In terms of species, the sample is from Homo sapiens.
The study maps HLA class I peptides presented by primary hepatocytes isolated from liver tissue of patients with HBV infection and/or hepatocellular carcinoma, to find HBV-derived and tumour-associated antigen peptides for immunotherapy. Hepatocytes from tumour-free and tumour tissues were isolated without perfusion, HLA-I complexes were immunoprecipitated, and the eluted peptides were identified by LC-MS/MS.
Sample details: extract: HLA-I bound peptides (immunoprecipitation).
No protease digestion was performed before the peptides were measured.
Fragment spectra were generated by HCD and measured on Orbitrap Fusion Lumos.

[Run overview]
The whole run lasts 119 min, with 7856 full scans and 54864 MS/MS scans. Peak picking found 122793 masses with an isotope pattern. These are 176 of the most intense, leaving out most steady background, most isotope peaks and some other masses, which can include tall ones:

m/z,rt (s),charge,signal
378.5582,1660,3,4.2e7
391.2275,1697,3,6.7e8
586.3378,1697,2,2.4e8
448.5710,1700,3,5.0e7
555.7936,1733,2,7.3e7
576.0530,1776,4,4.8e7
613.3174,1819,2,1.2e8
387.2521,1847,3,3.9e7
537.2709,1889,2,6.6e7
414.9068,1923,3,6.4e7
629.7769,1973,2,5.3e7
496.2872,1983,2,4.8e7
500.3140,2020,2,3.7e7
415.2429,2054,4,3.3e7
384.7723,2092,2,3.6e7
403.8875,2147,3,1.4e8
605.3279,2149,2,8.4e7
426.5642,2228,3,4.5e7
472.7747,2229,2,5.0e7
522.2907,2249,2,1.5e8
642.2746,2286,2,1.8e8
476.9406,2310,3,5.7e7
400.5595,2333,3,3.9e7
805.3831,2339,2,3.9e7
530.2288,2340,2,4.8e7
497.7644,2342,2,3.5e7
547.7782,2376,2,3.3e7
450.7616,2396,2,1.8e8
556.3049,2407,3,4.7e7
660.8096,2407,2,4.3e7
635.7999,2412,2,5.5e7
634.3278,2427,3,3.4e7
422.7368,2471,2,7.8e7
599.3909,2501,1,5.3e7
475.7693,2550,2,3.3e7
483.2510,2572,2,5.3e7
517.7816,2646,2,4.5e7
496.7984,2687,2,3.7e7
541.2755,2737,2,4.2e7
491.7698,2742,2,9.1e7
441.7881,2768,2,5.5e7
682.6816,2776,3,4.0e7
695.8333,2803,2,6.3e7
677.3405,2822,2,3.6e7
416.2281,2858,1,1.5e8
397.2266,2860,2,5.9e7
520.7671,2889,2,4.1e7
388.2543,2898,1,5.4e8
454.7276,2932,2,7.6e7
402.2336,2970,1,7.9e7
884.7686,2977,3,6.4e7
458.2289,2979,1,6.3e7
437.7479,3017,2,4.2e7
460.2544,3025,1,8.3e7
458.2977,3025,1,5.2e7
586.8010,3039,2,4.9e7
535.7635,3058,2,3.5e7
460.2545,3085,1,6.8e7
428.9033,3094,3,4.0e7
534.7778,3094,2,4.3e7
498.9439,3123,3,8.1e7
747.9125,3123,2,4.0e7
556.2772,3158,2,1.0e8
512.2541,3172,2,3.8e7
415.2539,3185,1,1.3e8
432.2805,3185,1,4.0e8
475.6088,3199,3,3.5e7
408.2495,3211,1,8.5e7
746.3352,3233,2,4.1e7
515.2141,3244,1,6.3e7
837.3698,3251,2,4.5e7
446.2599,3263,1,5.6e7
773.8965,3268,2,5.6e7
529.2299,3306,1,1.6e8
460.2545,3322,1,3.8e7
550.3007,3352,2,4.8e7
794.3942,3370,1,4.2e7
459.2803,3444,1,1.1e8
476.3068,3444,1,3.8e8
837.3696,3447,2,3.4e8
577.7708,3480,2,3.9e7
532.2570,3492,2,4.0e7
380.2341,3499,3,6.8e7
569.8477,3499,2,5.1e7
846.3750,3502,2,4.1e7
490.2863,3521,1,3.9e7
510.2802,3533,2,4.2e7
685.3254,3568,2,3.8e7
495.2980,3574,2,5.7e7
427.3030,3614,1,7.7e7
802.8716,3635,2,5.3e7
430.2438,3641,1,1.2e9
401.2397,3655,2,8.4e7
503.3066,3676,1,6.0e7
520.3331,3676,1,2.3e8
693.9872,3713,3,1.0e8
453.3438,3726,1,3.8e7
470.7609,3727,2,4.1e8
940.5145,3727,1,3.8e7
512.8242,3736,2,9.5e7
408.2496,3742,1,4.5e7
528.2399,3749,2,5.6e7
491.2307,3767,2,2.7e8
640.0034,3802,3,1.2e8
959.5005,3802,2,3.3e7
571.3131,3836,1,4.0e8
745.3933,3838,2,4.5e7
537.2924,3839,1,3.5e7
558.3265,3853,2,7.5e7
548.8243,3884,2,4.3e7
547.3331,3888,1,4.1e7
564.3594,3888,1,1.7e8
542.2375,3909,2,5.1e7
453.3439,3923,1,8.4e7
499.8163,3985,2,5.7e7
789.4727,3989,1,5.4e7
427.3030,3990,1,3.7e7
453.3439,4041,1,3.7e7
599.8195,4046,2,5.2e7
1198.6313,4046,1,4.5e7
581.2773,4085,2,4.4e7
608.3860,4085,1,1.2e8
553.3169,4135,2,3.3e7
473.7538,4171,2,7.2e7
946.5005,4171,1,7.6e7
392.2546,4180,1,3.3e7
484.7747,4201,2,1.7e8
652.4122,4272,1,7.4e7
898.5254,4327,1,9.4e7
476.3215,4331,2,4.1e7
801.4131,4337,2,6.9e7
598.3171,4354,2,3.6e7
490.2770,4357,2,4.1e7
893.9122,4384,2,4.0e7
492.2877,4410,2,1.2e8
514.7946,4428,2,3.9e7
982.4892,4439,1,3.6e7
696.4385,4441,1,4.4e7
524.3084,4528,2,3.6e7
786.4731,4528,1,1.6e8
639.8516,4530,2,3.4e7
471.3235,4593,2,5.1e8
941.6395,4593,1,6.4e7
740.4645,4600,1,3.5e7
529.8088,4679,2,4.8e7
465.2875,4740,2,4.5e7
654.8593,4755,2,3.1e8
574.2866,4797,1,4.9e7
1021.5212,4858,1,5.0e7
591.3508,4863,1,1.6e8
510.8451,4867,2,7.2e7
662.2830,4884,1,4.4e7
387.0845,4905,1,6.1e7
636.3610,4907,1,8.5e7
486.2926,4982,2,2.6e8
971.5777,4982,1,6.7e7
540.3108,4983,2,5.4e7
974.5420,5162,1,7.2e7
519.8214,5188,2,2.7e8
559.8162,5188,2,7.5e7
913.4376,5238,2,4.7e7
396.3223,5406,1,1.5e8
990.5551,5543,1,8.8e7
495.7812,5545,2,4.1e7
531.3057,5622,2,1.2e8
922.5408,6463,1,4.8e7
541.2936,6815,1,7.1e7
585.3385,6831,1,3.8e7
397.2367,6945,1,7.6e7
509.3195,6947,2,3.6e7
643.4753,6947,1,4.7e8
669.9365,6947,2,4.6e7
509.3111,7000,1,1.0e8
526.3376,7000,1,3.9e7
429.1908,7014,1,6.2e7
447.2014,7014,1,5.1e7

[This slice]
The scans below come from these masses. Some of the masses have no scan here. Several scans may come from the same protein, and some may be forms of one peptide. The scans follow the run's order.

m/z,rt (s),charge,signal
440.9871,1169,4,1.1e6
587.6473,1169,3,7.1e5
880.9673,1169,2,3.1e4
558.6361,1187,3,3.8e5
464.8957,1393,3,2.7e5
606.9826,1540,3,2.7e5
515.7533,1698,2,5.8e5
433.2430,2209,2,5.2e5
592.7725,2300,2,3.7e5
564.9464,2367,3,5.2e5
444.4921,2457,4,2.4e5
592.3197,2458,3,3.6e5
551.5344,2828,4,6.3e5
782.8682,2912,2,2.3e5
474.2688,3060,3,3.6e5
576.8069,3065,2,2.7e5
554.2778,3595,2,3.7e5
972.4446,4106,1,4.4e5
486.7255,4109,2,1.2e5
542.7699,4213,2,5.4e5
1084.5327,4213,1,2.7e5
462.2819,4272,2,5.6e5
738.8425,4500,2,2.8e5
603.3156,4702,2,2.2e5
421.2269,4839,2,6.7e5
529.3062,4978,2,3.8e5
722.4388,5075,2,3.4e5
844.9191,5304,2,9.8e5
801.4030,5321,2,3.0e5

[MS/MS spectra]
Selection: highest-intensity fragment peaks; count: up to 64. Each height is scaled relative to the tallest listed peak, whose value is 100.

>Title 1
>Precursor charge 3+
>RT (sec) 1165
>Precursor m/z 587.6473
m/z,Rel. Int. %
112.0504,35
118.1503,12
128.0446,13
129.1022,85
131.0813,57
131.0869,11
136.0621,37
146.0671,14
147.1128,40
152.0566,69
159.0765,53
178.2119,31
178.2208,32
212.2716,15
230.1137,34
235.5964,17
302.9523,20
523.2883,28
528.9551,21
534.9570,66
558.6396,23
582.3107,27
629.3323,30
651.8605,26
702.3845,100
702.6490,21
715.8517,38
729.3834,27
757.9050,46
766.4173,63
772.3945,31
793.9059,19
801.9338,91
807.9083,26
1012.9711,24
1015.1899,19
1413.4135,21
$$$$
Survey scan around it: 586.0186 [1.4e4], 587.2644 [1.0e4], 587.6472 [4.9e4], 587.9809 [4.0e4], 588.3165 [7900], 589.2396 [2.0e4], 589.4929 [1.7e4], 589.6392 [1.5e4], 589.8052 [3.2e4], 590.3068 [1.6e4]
Sequence: SAAQTEKGGRTQSQLAK
Confidence: almost certain, 99%
Also possible: none
What each peak is: {"y1": 147.1128, "y10^2": 523.2883, "y12^2": 651.8605, "y13^2": 702.3845, "y14^2": 766.4173, "y15^2": 801.9338, "y15^3": 534.9570, "y16^3": 558.6396, "b2": 159.0765, "b3": 230.1137, "b14^2": 715.8517, "b15^2": 772.3945, "b16^2": 807.9083, "y1-18": 129.1022, "y14-17^2": 757.9050, "a2": 131.0813}

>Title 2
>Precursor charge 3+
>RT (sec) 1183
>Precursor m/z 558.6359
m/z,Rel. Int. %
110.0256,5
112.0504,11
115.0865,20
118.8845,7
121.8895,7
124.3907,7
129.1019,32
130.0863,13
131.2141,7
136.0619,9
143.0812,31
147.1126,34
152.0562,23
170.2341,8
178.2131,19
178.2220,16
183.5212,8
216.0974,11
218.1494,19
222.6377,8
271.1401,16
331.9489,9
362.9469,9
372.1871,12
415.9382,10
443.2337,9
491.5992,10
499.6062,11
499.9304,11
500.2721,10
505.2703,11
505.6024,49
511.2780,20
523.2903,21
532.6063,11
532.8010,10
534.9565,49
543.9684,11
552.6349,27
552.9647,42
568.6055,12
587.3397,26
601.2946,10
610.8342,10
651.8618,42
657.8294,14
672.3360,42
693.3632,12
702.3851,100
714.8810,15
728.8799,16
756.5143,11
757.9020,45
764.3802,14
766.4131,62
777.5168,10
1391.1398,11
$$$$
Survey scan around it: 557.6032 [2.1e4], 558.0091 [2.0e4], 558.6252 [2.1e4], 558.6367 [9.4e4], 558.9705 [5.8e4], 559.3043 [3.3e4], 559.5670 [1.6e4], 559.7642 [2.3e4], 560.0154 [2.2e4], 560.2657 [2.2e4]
Compared with scan 1, this peptide measures about 87.03 Da lighter. The peaks in common include that scan's y1, y10^2, y12^2, y13^2, y14^2 and y15^3. Moved by the same mass, divided by the ion's charge: that scan's b3 to 143.0812 (b2 here), b14^2 to 672.3360 (b13^2 here), b15^2 to 728.8799 (b14^2 here).
Sequence: AAQTEKGGRTQSQLAK
Confidence: almost certain, 99%
Also possible: none
What each peak is: {"y1": 147.1126, "y2": 218.1494, "y10^2": 523.2903, "y11^2": 587.3397, "y12^2": 651.8618, "y13^2": 702.3851, "y14^2": 766.4131, "y14^3": 511.2780, "y15^3": 534.9565, "b2": 143.0812, "b3": 271.1401, "b4": 372.1871, "b13^2": 672.3360, "b14^2": 728.8799, "y1-18": 129.1019, "y1-17": 130.0863, "y14-17^2": 757.9020, "a2": 115.0865, "prec-18^3": 552.6349, "prec-17^3": 552.9647, "QS internal": 216.0974, "GRTQ internal": 443.2337}

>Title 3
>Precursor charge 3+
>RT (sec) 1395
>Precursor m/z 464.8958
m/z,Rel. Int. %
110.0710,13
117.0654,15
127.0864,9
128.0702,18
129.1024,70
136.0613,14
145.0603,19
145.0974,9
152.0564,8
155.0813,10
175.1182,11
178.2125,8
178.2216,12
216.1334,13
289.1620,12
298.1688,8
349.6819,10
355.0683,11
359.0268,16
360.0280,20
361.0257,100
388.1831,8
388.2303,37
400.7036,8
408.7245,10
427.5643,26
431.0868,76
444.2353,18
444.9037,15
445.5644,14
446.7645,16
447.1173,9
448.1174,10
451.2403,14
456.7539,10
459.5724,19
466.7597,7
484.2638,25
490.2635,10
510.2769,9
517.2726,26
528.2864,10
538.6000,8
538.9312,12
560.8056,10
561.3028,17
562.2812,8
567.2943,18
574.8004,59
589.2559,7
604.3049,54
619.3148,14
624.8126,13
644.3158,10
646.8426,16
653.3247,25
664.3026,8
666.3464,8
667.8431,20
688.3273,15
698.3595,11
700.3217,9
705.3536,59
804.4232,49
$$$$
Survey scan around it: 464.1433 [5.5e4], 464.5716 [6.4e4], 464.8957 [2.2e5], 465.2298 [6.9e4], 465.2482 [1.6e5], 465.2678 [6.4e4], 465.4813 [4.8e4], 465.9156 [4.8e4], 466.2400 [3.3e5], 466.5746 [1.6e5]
Sequence: SGDNSKVTSEVNR
Confidence: almost certain, 99%
Also possible: none
What each peak is: {"y1": 175.1182, "y2": 289.1620, "y3": 388.2303, "y4": 517.2726, "y5": 604.3049, "y6": 705.3536, "y7": 804.4232, "y8^2": 466.7597, "y9^2": 510.2769, "y10^2": 567.2943, "y11^2": 624.8126, "y12^2": 653.3247, "b2": 145.0603, "b6": 589.2559, "b7": 688.3273, "y12-18^2": 644.3158, "a2": 117.0654}

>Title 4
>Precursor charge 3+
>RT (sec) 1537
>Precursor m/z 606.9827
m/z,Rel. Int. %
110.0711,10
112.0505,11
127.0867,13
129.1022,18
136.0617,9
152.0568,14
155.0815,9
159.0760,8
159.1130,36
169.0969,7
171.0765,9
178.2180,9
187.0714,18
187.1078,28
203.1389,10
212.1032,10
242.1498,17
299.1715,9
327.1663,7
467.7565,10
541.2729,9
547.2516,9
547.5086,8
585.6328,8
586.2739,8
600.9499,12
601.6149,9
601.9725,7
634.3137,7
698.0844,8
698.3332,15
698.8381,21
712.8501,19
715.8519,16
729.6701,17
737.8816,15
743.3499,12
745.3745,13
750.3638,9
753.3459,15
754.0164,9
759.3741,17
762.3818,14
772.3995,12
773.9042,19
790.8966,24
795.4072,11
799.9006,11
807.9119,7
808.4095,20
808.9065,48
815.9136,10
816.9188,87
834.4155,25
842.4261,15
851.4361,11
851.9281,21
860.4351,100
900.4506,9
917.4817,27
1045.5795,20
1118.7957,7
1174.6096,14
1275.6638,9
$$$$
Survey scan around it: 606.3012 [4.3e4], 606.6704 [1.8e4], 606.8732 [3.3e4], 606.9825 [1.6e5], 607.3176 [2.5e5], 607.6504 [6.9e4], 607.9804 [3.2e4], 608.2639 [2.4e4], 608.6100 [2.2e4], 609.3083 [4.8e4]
Sequence: VSSAAQTEKGGRTQSQLA
Confidence: highly likely, 90%
Also possible: none
What each peak is: {"y2": 203.1389, "y9": 917.4817, "y10": 1045.5795, "y11": 1174.6096, "y12": 1275.6638, "y14^2": 737.8816, "y16^2": 816.9188, "y17^2": 860.4351, "b2": 187.1078, "b16^2": 808.9065, "y9-17": 900.4506, "y16-18^2": 807.9119, "y16-17^2": 808.4095, "y17-18^2": 851.4361, "y17-17^2": 851.9281, "b2-18": 169.0969, "b4-18": 327.1663, "b16-18^2": 799.9006, "a2": 159.1130, "SA internal": 159.0760, "QL internal": 242.1498}

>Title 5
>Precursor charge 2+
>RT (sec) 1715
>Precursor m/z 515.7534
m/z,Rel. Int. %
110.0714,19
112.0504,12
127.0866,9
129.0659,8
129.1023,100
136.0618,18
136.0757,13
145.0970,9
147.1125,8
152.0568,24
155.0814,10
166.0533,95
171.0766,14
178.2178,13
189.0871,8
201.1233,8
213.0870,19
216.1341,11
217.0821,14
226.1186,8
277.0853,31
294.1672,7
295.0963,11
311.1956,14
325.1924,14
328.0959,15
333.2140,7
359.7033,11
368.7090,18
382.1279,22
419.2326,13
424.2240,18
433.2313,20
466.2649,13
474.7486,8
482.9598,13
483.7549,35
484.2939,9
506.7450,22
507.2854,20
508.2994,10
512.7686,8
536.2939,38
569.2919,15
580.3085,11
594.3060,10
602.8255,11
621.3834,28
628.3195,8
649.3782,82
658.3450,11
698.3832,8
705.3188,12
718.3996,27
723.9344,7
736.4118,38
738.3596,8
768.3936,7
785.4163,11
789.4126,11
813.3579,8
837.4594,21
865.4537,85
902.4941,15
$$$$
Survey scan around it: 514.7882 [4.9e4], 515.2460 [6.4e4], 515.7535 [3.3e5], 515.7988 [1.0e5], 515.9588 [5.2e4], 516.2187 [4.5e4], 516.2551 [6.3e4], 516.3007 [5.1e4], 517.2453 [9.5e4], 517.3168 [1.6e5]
Sequence: HREIISEM(+15.99)
Confidence: almost certain, 99%
Also possible: none
What each peak is: {"y1": 166.0533, "y2": 295.0963, "y3": 382.1279, "b2": 294.1672, "b4": 536.2939, "b5": 649.3782, "b5^2": 325.1924, "b6": 736.4118, "b6^2": 368.7090, "b7": 865.4537, "b7^2": 433.2313, "y2-18": 277.0853, "b6-18": 718.3996, "b6-18^2": 359.7033, "b7-18^2": 424.2240, "a4": 508.2994, "a5": 621.3834, "a7": 837.4594, "prec-64^2": 483.7549, "prec-18^2": 506.7450, "SE-28 internal": 189.0871, "IS internal": 201.1233, "SE internal": 217.0821, "immonium H": 110.0714}
Looks chimeric with: KLDNQVSKV, charge 2, m/z 515.80; its peaks: y3 333.2140, b6 698.3832, b7 785.4163, y7 789.4126, y8 902.4941

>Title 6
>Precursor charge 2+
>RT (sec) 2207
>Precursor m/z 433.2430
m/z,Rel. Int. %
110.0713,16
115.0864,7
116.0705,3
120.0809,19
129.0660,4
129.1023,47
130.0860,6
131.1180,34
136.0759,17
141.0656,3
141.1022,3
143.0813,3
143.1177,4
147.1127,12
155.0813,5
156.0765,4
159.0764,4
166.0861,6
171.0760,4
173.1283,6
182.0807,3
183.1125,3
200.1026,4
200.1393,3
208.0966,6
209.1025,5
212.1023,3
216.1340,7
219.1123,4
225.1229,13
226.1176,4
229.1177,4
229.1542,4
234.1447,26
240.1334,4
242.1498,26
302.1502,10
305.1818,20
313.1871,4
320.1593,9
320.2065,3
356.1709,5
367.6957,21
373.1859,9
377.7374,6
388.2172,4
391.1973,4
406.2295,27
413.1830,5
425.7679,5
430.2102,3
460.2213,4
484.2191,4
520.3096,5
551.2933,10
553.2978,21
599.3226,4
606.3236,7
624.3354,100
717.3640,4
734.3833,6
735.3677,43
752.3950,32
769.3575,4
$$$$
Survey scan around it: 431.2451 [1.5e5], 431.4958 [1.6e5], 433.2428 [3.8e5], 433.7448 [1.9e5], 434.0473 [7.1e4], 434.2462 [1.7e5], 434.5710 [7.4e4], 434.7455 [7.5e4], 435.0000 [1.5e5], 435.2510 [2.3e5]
Sequence: IQAFTASK
Confidence: almost certain, 99%
Also possible: none
What each peak is: {"y1": 147.1127, "y2": 234.1447, "y3": 305.1818, "y4": 406.2295, "y5": 553.2978, "y6": 624.3354, "y7": 752.3950, "b2": 242.1498, "b3": 313.1871, "y1-18": 129.1023, "y1-17": 130.0860, "y2-18": 216.1340, "y4-18": 388.2172, "y6-18": 606.3236, "y7-18": 734.3833, "y7-17": 735.3677, "y7-18^2": 367.6957, "b2-17": 225.1229, "AS-18 internal": 141.0656, "AS internal": 159.0764, "QA internal": 200.1026, "AF internal": 219.1123, "AFT-18 internal": 302.1502, "AFT internal": 320.1593, "AFTA internal": 391.1973, "immonium F": 120.0809}

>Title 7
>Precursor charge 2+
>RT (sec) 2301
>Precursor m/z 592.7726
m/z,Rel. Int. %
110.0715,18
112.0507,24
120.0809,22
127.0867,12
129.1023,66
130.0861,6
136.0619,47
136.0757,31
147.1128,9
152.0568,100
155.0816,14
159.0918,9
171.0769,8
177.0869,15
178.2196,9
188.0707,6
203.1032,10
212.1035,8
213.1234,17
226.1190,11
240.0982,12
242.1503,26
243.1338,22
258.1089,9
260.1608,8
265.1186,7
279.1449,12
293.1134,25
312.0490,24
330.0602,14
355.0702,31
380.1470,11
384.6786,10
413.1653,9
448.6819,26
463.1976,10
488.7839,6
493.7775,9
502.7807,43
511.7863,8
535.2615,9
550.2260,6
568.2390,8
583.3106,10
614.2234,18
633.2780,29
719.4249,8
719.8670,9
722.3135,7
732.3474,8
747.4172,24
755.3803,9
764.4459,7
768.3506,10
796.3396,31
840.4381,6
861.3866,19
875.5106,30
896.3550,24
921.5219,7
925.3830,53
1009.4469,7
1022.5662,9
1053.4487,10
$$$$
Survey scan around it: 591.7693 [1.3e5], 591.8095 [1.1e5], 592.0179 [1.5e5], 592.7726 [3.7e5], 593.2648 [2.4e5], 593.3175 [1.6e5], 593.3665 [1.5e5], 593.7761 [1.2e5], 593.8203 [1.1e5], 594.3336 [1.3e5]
Sequence: NM(+15.99)RSQYEQL
Confidence: almost certain, 99%
Also possible: none
What each peak is: {"y2": 260.1608, "b5": 633.2780, "b6": 796.3396, "b7": 925.3830, "b7^2": 463.1976, "b8": 1053.4487, "y2-18": 242.1503, "y2-17": 243.1338, "b6-64": 732.3474, "b7-64": 861.3866, "a6": 768.3506, "immonium Y": 136.0757}

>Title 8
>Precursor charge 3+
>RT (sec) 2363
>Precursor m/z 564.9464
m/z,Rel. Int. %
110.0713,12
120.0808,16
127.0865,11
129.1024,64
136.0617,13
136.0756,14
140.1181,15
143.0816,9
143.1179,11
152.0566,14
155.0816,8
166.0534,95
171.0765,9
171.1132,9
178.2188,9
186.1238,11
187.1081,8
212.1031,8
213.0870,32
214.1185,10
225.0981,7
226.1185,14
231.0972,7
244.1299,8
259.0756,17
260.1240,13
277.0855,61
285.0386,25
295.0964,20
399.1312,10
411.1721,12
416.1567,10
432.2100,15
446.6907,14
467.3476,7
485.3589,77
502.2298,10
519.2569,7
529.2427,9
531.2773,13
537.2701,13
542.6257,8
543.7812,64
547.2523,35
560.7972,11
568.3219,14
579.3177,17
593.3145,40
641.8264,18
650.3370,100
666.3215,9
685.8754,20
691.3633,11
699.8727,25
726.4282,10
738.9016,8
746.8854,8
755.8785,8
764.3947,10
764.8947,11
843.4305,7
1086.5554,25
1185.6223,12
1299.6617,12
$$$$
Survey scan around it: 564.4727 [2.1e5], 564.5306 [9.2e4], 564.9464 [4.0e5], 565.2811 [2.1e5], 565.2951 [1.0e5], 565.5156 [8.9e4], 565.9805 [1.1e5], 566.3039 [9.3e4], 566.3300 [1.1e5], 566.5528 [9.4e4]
Sequence: KDLRNVSTGDVNVEM(+15.99)
Confidence: almost certain, 99%
Also possible: none
What each peak is: {"y1": 166.0534, "y2": 295.0964, "b2": 244.1299, "b6": 726.4282, "b10": 1086.5554, "b10^2": 543.7812, "b11": 1185.6223, "b11^2": 593.3145, "b12": 1299.6617, "b12^2": 650.3370, "b13^2": 699.8727, "b14^2": 764.3947, "y2-64": 231.0972, "y2-18": 277.0855, "b2-18": 226.1185, "b12-17^2": 641.8264, "b13-17^2": 691.3633, "b14-17^2": 755.8785, "NV-28 internal": 186.1238, "VS internal": 187.1081, "NV internal": 214.1185, "b14^2 isotope": 764.8947}

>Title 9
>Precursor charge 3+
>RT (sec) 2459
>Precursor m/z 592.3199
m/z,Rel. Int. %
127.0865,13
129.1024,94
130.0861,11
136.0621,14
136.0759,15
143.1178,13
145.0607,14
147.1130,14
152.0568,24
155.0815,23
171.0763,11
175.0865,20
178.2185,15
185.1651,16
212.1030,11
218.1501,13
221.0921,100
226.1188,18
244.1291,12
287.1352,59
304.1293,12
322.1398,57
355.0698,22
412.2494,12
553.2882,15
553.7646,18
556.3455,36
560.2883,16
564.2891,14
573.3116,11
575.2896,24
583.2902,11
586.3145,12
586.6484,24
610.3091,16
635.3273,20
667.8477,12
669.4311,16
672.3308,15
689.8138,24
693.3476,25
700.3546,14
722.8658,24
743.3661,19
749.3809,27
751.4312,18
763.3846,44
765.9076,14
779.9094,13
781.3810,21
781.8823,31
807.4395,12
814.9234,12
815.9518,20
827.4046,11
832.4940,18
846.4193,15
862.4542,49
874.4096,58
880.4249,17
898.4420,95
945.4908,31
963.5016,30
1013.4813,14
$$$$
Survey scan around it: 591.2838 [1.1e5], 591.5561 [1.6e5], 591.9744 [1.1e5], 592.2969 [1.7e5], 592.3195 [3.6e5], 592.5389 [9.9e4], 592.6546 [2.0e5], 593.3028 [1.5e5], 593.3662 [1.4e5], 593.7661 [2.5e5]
Sequence: GSEEQRQKYLPQLAK
Confidence: almost certain, 99%
Also possible: none
What each peak is: {"y1": 147.1130, "y2": 218.1501, "y5": 556.3455, "y6": 669.4311, "y7": 832.4940, "y12^2": 751.4312, "y13^2": 815.9518, "y14^3": 573.3116, "b2": 145.0607, "b9^2": 553.7646, "b10^2": 610.3091, "b12^2": 722.8658, "b14^2": 814.9234, "y1-18": 129.1024, "y1-17": 130.0861, "y13-17^2": 807.4395, "prec-18^3": 586.3145, "prec-17^3": 586.6484, "immonium Y": 136.0759}

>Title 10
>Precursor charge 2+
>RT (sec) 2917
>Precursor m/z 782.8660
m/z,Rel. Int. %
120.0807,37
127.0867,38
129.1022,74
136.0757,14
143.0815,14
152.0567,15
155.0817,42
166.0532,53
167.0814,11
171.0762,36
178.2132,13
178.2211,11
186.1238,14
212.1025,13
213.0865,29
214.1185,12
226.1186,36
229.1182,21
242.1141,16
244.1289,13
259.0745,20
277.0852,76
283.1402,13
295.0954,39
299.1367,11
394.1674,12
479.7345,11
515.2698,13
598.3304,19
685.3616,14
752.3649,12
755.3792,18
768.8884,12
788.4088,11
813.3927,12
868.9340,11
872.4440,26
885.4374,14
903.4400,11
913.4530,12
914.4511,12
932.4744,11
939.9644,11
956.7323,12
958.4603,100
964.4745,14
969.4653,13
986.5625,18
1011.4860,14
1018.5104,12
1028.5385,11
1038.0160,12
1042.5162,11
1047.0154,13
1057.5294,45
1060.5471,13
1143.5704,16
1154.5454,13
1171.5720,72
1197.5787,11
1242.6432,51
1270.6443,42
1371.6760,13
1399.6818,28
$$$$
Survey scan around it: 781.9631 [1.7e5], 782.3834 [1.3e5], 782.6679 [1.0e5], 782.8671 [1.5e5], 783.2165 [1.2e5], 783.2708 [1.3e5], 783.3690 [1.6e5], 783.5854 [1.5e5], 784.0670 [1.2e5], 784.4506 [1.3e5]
Relative to scan 8, the neutral mass is about 128.10 Da lighter. Shared peaks include that scan's y1 and y2. Moved by the same mass, divided by the ion's charge: that scan's b6 to 598.3304 (b5 here), b10 to 958.4603 (b9 here), b10^2 to 479.7345 (b9^2 here), b11 to 1057.5294 (b10 here), b12 to 1171.5720 (b11 here).
Sequence: DLRNVSTGDVNVEM(+15.99)
Confidence: almost certain, 99%
Also possible: none
What each peak is: {"y1": 166.0532, "y2": 295.0954, "y3": 394.1674, "b2": 229.1182, "b5": 598.3304, "b6": 685.3616, "b9": 958.4603, "b9^2": 479.7345, "b10": 1057.5294, "b11": 1171.5720, "b12": 1270.6443, "b13": 1399.6818, "y2-18": 277.0852, "b11-17": 1154.5454, "a11": 1143.5704, "a12": 1242.6432}

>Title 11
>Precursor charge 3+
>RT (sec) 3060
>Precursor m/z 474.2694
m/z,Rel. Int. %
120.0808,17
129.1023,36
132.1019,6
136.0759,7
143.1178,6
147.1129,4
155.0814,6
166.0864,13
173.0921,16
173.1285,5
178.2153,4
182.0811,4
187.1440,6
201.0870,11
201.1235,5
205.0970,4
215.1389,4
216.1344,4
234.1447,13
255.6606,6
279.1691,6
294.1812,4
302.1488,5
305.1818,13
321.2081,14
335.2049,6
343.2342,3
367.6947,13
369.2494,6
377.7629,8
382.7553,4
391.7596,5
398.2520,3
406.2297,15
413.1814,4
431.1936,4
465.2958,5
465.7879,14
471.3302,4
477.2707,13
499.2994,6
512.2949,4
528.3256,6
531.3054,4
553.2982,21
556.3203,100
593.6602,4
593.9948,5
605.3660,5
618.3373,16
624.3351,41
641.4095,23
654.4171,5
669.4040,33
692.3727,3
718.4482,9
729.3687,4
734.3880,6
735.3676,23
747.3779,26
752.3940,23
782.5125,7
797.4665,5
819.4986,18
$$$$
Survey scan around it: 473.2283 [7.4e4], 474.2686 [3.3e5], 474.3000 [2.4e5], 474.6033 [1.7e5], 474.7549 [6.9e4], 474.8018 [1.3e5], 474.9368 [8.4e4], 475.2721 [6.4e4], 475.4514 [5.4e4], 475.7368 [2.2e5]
Compared with scan 6, this peptide measures about 555.31 Da heavier. The peaks in common include scan 6's y1, y2, y3, y4, y5, y6 and y7. Shifted by that mass: scan 6's b2 to 797.4665 (b8 here).
Sequence: GRAITGIQAFTASK
Confidence: almost certain, 99%
Also possible: none
What each peak is: {"y1": 147.1129, "y2": 234.1447, "y3": 305.1818, "y4": 406.2297, "y5": 553.2982, "y6": 624.3351, "y7": 752.3940, "b4": 398.2520, "b5": 499.2994, "b6": 556.3203, "b7": 669.4040, "b7^2": 335.2049, "b8": 797.4665, "y1-18": 129.1023, "y2-18": 216.1344, "y7-18": 734.3880, "y7-17": 735.3676, "y7-18^2": 367.6947, "a6": 528.3256, "a7": 641.4095, "TA-18 internal": 155.0814, "TA internal": 173.0921, "IT-28 internal": 187.1440, "IT internal": 215.1389, "immonium F": 120.0808}

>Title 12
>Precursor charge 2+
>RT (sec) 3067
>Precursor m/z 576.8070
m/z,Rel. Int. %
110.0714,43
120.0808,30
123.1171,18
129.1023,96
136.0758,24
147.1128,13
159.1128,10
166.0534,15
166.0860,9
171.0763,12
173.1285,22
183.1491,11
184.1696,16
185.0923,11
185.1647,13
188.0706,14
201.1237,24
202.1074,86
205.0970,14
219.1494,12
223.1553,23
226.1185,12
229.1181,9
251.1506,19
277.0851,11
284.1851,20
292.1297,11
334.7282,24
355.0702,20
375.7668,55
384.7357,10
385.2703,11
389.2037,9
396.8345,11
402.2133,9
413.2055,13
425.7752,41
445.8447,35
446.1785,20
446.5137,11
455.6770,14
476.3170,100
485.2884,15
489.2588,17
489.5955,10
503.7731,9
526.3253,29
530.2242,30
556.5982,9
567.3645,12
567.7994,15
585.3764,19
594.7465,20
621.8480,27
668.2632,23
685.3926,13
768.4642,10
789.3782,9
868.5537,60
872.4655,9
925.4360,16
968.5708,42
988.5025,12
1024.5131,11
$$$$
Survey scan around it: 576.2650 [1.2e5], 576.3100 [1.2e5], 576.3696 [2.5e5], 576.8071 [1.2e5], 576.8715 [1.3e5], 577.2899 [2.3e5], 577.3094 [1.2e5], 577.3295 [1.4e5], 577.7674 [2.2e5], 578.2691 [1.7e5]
Sequence: KVNLKYDSW
Confidence: more likely than not, 70%
Also possible: none
What each peak is: {"y1": 205.0970, "y2": 292.1297, "y7": 925.4360, "y8": 1024.5131, "b4-18^2": 219.1494, "prec-18^2": 567.7994, "immonium Y": 136.0758}

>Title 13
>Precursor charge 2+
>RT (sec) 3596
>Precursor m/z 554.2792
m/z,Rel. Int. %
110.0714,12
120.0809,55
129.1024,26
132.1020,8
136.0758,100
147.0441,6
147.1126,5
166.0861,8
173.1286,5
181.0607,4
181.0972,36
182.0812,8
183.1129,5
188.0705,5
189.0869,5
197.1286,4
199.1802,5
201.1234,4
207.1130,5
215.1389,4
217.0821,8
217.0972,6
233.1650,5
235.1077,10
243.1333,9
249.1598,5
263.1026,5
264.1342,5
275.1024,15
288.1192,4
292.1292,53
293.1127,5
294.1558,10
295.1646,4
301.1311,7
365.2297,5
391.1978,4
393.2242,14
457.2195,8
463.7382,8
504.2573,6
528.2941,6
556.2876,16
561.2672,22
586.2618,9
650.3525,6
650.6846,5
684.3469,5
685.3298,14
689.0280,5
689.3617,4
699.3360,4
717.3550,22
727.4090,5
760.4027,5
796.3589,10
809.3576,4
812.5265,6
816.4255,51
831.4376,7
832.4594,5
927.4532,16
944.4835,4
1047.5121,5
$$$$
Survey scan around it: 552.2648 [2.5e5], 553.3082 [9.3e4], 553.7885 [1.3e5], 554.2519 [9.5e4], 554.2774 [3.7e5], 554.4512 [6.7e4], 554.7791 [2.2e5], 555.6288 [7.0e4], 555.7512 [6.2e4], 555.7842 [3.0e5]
Sequence: YQVGVHYEL
Confidence: almost certain, 99%
Also possible: none
What each peak is: {"y1": 132.1020, "y4": 561.2672, "y6": 717.3550, "y7": 816.4255, "y8": 944.4835, "b2": 292.1292, "b3": 391.1978, "b6": 684.3469, "y2-18": 243.1333, "y8-17": 927.4532, "y8-18^2": 463.7382, "b2-17": 275.1024, "a2": 264.1342, "YE internal": 293.1127, "GVH internal": 294.1558, "HY internal": 301.1311, "VGVH internal": 393.2242, "GVHY internal": 457.2195, "immonium H": 110.0714, "immonium Y": 136.0758}

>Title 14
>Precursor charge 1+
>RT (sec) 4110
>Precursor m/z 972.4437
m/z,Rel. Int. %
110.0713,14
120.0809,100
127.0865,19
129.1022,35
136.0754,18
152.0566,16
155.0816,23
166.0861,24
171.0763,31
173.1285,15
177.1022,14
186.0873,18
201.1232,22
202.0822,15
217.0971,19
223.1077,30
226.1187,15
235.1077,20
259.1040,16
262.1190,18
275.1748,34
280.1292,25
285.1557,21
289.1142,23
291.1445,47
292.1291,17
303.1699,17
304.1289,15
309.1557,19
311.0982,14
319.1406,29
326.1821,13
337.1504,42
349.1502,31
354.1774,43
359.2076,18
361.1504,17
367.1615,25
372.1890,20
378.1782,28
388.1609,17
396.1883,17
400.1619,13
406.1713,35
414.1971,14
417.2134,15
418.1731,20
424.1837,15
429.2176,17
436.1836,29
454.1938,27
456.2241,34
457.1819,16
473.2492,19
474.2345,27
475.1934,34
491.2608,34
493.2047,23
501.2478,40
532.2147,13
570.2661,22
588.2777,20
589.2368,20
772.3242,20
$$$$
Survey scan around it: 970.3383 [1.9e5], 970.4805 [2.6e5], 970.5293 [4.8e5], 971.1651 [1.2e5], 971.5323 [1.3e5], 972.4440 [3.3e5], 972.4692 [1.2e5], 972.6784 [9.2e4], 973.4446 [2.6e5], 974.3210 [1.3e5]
Sequence: SLGGGFSSGGF
Confidence: almost certain, 99%
Also possible: none
What each peak is: {"y1": 166.0861, "y2": 223.1077, "y3": 280.1292, "y4": 367.1615, "y5": 454.1938, "y9": 772.3242, "b2": 201.1232, "b5": 372.1890, "y3-18": 262.1190, "y4-18": 349.1502, "y5-18": 436.1836, "b5-18": 354.1774, "b6-18": 501.2478, "b7-18": 588.2777, "a2": 173.1285, "SGG internal": 202.0822, "LGGG internal": 285.1557, "SSGG internal": 289.1142, "GFS internal": 292.1291, "GGGF internal": 319.1406, "immonium F": 120.0809}

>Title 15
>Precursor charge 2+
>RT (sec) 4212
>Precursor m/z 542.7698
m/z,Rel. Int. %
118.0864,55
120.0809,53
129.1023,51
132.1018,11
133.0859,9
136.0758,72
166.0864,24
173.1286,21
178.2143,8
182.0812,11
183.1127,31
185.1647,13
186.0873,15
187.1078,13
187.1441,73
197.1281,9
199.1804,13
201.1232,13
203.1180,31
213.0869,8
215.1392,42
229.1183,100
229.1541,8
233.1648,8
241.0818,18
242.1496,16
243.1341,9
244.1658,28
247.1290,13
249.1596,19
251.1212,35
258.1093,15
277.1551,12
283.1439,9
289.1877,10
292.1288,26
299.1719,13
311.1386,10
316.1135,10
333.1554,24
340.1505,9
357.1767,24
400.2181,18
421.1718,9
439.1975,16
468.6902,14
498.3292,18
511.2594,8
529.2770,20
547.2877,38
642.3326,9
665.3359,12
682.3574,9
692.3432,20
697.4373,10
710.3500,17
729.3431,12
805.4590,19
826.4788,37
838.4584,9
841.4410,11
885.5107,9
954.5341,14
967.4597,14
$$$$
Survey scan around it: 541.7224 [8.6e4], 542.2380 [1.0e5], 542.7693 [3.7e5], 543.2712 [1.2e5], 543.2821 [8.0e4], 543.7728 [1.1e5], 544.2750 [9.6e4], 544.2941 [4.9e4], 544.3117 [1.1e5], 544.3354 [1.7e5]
Sequence: TLGQFYQEV
Confidence: almost certain, 99%
Also possible: none
What each peak is: {"y1": 118.0864, "y2": 247.1290, "b2": 215.1392, "b4": 400.2181, "b5": 547.2877, "b6": 710.3500, "b8": 967.4597, "y2-18": 229.1183, "y3-18": 357.1767, "b2-18": 197.1281, "b5-18": 529.2770, "b6-18": 692.3432, "a2": 187.1441, "a3": 244.1658, "a6": 682.3574, "GQ internal": 186.0873, "QE internal": 258.1093, "FY-28 internal": 283.1439, "YQ internal": 292.1288, "LGQ internal": 299.1719, "FY internal": 311.1386, "GQF internal": 333.1554, "YQE internal": 421.1718, "QFY internal": 439.1975, "immonium F": 120.0809, "immonium Y": 136.0758}

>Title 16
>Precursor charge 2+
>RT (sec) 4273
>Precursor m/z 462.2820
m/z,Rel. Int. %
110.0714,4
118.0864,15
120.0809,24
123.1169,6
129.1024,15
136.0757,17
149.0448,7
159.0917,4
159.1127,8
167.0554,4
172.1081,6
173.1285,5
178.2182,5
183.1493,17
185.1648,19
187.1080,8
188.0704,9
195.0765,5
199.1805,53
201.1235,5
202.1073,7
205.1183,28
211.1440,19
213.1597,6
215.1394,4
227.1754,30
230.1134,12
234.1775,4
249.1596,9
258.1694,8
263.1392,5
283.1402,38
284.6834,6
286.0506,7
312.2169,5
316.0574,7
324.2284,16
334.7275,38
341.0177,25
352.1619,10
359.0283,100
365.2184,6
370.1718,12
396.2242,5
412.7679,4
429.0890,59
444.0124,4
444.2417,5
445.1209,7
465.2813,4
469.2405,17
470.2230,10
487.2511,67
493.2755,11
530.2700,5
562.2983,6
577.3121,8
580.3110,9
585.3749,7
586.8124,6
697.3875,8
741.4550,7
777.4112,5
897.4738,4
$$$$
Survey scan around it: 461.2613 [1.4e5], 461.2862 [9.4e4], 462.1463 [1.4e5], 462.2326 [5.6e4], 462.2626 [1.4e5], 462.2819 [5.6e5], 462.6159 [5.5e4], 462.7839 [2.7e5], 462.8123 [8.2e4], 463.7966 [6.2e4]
Sequence: ILPLPGQSV
Confidence: almost certain, 99%
Also possible: none
What each peak is: {"y1": 118.0864, "y2": 205.1183, "y5": 487.2511, "y7": 697.3875, "b2": 227.1754, "b3": 324.2284, "y2-18": 187.1080, "y5-18": 469.2405, "y5-17": 470.2230, "a2": 199.1805, "PGQ internal": 283.1402, "PLPG internal": 365.2184, "PGQS internal": 370.1718, "LPGQ internal": 396.2242, "PLPGQ internal": 493.2755, "PLPGQS internal": 580.3110}

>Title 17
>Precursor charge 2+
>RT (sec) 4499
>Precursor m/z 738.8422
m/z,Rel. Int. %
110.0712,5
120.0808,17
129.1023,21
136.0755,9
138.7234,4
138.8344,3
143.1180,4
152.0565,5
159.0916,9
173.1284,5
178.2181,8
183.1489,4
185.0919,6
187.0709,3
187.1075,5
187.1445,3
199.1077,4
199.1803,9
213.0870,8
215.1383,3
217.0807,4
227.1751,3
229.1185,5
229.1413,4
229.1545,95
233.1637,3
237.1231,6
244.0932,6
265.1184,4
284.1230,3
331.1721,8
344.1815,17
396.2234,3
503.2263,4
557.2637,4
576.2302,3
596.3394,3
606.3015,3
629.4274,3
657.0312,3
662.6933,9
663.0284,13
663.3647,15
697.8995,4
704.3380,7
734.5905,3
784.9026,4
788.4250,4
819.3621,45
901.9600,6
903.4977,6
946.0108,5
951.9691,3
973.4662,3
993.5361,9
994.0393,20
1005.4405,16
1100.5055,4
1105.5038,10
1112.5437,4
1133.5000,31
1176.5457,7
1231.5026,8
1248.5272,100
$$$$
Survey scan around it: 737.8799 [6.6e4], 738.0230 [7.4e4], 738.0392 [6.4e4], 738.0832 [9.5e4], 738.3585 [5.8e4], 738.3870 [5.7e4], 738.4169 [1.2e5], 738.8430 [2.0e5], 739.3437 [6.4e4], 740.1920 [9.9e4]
Sequence: SSRPEFDWQDPL
Confidence: almost certain, 99%
Also possible: none
What each peak is: {"y2": 229.1545, "y3": 344.1815, "b3": 331.1721, "b5": 557.2637, "b6": 704.3380, "b7": 819.3621, "b8": 1005.4405, "b8^2": 503.2263, "b9": 1133.5000, "b10": 1248.5272, "b10-17": 1231.5026, "a9": 1105.5038, "DP-28 internal": 185.0919, "DP internal": 213.0870, "QD internal": 244.0932, "immonium F": 120.0808, "immonium W": 159.0916}

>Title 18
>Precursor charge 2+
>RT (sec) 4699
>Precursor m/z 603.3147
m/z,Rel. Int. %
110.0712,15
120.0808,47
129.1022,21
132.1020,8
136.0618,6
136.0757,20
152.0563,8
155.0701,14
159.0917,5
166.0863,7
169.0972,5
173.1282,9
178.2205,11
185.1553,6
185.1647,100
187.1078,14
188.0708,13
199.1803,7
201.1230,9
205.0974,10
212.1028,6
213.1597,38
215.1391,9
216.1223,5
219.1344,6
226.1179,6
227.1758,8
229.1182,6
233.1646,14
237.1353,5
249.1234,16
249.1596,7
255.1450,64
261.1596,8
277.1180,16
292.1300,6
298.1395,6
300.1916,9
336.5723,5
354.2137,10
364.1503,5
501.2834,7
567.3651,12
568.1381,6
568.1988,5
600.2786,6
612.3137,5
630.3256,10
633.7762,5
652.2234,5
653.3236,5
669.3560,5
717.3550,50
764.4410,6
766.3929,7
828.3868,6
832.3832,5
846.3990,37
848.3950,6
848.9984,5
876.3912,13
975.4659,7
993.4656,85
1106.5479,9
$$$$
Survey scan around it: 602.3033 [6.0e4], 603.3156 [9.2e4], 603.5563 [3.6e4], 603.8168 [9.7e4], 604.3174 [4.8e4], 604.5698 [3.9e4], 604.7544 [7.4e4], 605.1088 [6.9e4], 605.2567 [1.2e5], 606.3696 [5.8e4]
Sequence: VLFESEFVHV
Confidence: almost certain, 99%
Also possible: none
What each peak is: {"y2": 255.1450, "y3": 354.2137, "y4": 501.2834, "y5": 630.3256, "y6": 717.3550, "y7": 846.3990, "y8": 993.4656, "y9": 1106.5479, "b2": 213.1597, "y2-18": 237.1353, "y5-18": 612.3137, "y7-18": 828.3868, "y8-18": 975.4659, "a2": 185.1647, "LF-28 internal": 233.1646, "FE-28 internal": 249.1234, "LF internal": 261.1596, "FE internal": 277.1180, "FES internal": 364.1503, "immonium H": 110.0712, "immonium F": 120.0808}

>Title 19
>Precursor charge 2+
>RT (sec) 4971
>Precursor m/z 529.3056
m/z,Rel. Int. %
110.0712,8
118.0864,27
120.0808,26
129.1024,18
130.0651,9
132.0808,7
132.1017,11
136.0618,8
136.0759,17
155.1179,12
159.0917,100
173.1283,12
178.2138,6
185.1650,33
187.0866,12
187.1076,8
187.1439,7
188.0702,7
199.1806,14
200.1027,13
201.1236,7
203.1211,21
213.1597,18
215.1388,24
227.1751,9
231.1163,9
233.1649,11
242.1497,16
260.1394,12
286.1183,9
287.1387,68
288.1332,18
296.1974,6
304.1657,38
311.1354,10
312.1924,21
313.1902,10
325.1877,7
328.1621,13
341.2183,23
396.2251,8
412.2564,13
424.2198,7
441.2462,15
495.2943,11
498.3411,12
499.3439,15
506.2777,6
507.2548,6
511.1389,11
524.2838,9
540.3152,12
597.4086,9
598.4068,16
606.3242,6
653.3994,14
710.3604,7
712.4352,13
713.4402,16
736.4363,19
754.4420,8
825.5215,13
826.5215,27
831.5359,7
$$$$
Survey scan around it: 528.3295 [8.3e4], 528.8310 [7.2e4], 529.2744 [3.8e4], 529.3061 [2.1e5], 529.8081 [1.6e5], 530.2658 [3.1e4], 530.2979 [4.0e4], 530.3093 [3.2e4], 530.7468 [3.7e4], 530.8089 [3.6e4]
Sequence: VLQAQLTWV
Confidence: almost certain, 99%
Also possible: none
What each peak is: {"y1": 118.0864, "y2": 304.1657, "b2": 213.1597, "b3": 341.2183, "b4": 412.2564, "b5": 540.3152, "b6": 653.3994, "b7": 754.4420, "b7-18": 736.4363, "a2": 185.1650, "QAQ internal": 328.1621, "LQAQ internal": 441.2462, "immonium W": 159.0917}
Looks chimeric with: VMLDVPIRL, charge 2, m/z 528.32; its peaks: y1 132.1017, b2 231.1163, y4 498.3411, y5 597.4086, y6 712.4352, y7 825.5215

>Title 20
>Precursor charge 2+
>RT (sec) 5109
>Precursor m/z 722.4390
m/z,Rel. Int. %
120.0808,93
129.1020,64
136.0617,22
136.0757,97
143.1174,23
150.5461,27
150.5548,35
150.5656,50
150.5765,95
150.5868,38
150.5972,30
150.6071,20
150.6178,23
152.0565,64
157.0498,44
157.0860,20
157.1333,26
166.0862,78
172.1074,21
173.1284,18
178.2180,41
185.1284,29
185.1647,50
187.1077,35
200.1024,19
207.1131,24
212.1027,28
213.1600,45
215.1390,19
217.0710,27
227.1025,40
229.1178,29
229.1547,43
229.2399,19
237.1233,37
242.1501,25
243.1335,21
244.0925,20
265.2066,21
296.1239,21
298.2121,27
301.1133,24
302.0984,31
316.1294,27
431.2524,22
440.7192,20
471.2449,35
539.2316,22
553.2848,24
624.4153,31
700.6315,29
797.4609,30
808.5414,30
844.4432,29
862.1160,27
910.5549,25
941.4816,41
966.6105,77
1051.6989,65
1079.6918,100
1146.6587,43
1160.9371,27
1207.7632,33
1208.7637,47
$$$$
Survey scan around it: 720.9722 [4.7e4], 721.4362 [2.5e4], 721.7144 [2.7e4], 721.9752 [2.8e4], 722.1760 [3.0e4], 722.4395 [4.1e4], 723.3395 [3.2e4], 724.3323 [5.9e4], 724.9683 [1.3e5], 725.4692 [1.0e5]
Sequence: ALILGRAITGIQAF
Confidence: almost certain, 99%
Also possible: none
What each peak is: {"y1": 166.0862, "y2": 237.1233, "y11": 1146.6587, "b2": 185.1284, "b3": 298.2121, "b6": 624.4153, "b8": 808.5414, "b10": 966.6105, "b11": 1079.6918, "a2": 157.1333, "a11": 1051.6989, "immonium F": 120.0808}

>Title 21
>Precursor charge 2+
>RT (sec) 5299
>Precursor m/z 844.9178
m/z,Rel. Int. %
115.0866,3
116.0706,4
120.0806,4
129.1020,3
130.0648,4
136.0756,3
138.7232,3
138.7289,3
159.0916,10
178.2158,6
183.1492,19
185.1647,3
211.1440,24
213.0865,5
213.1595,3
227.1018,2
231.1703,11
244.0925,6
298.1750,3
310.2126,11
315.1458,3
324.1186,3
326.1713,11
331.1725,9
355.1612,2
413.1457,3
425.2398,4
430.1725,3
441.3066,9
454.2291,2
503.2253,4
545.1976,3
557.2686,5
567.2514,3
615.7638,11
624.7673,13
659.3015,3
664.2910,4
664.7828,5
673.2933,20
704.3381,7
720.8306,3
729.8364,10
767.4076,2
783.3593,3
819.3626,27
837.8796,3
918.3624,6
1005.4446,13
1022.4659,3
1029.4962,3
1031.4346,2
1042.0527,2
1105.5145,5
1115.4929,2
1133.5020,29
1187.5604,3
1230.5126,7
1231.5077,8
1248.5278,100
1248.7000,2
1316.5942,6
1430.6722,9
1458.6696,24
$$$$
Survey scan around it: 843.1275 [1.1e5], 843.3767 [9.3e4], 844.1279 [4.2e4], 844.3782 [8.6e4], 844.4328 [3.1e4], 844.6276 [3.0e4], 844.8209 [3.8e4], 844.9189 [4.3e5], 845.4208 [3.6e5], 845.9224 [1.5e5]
Against scan 17, this peptide measures about 212.15 Da heavier. Shared peaks include that scan's b3, b5, b6, b7, b8, b8^2, b9 and b10. Shifted by that mass: scan 17's y2 to 441.3066 (y4 here).
Sequence: SSRPEFDWQDPLVL
Confidence: almost certain, 99%
Also possible: none
What each peak is: {"y2": 231.1703, "y4": 441.3066, "b3": 331.1725, "b5": 557.2686, "b6": 704.3381, "b7": 819.3626, "b8": 1005.4446, "b8^2": 503.2253, "b9": 1133.5020, "b9^2": 567.2514, "b10": 1248.5278, "b10^2": 624.7673, "b11^2": 673.2933, "b12": 1458.6696, "b12^2": 729.8364, "y2-18": 213.1595, "b9-18": 1115.4929, "b10-18": 1230.5126, "b10-17": 1231.5077, "b10-18^2": 615.7638, "b11-18^2": 664.2910, "b11-17^2": 664.7828, "b12-18^2": 720.8306, "a12": 1430.6722, "PL-28 internal": 183.1492, "PL internal": 211.1440, "DP internal": 213.0865, "PE internal": 227.1018, "QD internal": 244.0925, "PLV internal": 310.2126, "WQ internal": 315.1458, "DPL internal": 326.1713, "DPLV internal": 425.2398, "DWQ internal": 430.1725, "QDPL internal": 454.2291, "DWQD internal": 545.1976, "immonium F": 120.0806, "immonium W": 159.0916}

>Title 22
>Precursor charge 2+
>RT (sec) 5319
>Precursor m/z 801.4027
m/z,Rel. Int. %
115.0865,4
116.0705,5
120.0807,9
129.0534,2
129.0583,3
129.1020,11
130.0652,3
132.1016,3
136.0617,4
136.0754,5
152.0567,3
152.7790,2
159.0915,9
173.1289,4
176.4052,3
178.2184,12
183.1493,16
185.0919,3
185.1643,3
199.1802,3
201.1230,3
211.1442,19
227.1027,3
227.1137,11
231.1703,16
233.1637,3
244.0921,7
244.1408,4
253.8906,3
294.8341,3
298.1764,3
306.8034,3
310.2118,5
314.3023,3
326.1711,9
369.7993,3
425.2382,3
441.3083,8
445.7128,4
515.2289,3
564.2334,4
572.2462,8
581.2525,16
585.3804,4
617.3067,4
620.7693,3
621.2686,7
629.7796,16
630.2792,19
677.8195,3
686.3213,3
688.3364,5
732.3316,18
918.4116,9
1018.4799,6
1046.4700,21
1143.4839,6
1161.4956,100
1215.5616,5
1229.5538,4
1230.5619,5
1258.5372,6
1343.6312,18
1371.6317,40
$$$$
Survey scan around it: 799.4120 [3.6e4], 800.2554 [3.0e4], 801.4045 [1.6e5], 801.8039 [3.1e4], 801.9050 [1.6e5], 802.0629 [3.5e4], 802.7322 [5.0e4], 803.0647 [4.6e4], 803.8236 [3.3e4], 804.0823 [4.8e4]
Compared with scan 21, the neutral mass is about 87.03 Da lighter. The peaks in common include that scan's y2 and y4. Moved by the same mass: that scan's b3 to 244.1408 (b2 here), b6 to 617.3067 (b5 here), b7 to 732.3316 (b6 here), b8 to 918.4116 (b7 here), b9 to 1046.4700 (b8 here).
Sequence: SRPEFDWQDPLVL
Confidence: almost certain, 99%
Also possible: none
What each peak is: {"y1": 132.1016, "y2": 231.1703, "y4": 441.3083, "b2": 244.1408, "b5": 617.3067, "b6": 732.3316, "b7": 918.4116, "b8": 1046.4700, "b9": 1161.4956, "b9^2": 581.2525, "b10^2": 629.7796, "b11": 1371.6317, "b11^2": 686.3213, "b2-17": 227.1137, "b8-17^2": 515.2289, "b9-18": 1143.4839, "b9-18^2": 572.2462, "b10-18^2": 620.7693, "b10-17^2": 621.2686, "a8": 1018.4799, "a11": 1343.6312, "PL-28 internal": 183.1493, "PL internal": 211.1442, "PE internal": 227.1027, "QD internal": 244.0921, "PLV internal": 310.2118, "DPL internal": 326.1711, "DPLV internal": 425.2382, "immonium F": 120.0807, "immonium W": 159.0915, "b10^2 isotope": 630.2792}

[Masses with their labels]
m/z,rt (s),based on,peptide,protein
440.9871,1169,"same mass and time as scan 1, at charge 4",SAAQTEKGGRTQSQLAK,GCDH
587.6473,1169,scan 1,SAAQTEKGGRTQSQLAK,GCDH
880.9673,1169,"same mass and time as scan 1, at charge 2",SAAQTEKGGRTQSQLAK,GCDH
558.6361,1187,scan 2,AAQTEKGGRTQSQLAK,GCDH
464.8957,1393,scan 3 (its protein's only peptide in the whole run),SGDNSKVTSEVNR,FLOT2 (rests on one peptide)
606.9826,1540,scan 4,VSSAAQTEKGGRTQSQLA,GCDH
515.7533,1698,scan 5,HREIISEM(+15.99),GCDH
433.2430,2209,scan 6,IQAFTASK,GCDH
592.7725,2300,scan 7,NM(+15.99)RSQYEQL,"KRT10 (or a close relative), a contaminant"
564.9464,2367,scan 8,KDLRNVSTGDVNVEM(+15.99),"KRT10 (or a close relative), a contaminant"
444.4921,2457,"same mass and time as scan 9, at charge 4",GSEEQRQKYLPQLAK,GCDH
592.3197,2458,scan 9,GSEEQRQKYLPQLAK,GCDH
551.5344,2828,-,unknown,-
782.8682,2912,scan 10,DLRNVSTGDVNVEM(+15.99),"KRT10 (or a close relative), a contaminant"
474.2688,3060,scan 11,GRAITGIQAFTASK,GCDH
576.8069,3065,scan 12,KVNLKYDSW (uncertain),"DYNC1H1, if the peptide is right"
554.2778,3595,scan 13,YQVGVHYEL,DYNC1H1
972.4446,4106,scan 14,SLGGGFSSGGF,"KRT10 (or a close relative), a contaminant"
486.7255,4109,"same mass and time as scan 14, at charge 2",SLGGGFSSGGF,"KRT10 (or a close relative), a contaminant"
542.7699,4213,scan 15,TLGQFYQEV,ITIH4
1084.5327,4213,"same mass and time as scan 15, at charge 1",TLGQFYQEV,ITIH4
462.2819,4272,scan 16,ILPLPGQSV,ITIH4
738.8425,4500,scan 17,SSRPEFDWQDPL,GCDH
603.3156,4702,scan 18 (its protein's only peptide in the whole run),VLFESEFVHV,ATP9B (rests on one peptide)
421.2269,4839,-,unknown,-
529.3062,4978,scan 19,VLQAQLTWV,MARCO
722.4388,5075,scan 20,ALILGRAITGIQAF,GCDH
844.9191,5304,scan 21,SSRPEFDWQDPLVL,GCDH
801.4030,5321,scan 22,SRPEFDWQDPLVL,GCDH

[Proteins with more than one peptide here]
- Scans 1, 2, 4, 5, 6, 9, 11, 17, 20, 21 and 22: 11 peptides of Glutaryl-CoA dehydrogenase, mitochondrial (GCDH, Q92947). These scans cover residues 24-56, 93-100, 156-170 and 421-438 of its 438 residues.
- Scans 7, 8, 10 and 14: 4 peptides of Keratin, type I cytoskeletal 10 (KRT10, P13645), a common contaminant. These scans cover residues 42-52, 292-306 and 320-328 of its 584 residues.
- Scans 15 and 16: 2 peptides of Inter-alpha-trypsin inhibitor heavy chain H4 (ITIH4, Q14624). These scans cover residues 735-743 and 874-882 of its 930 residues.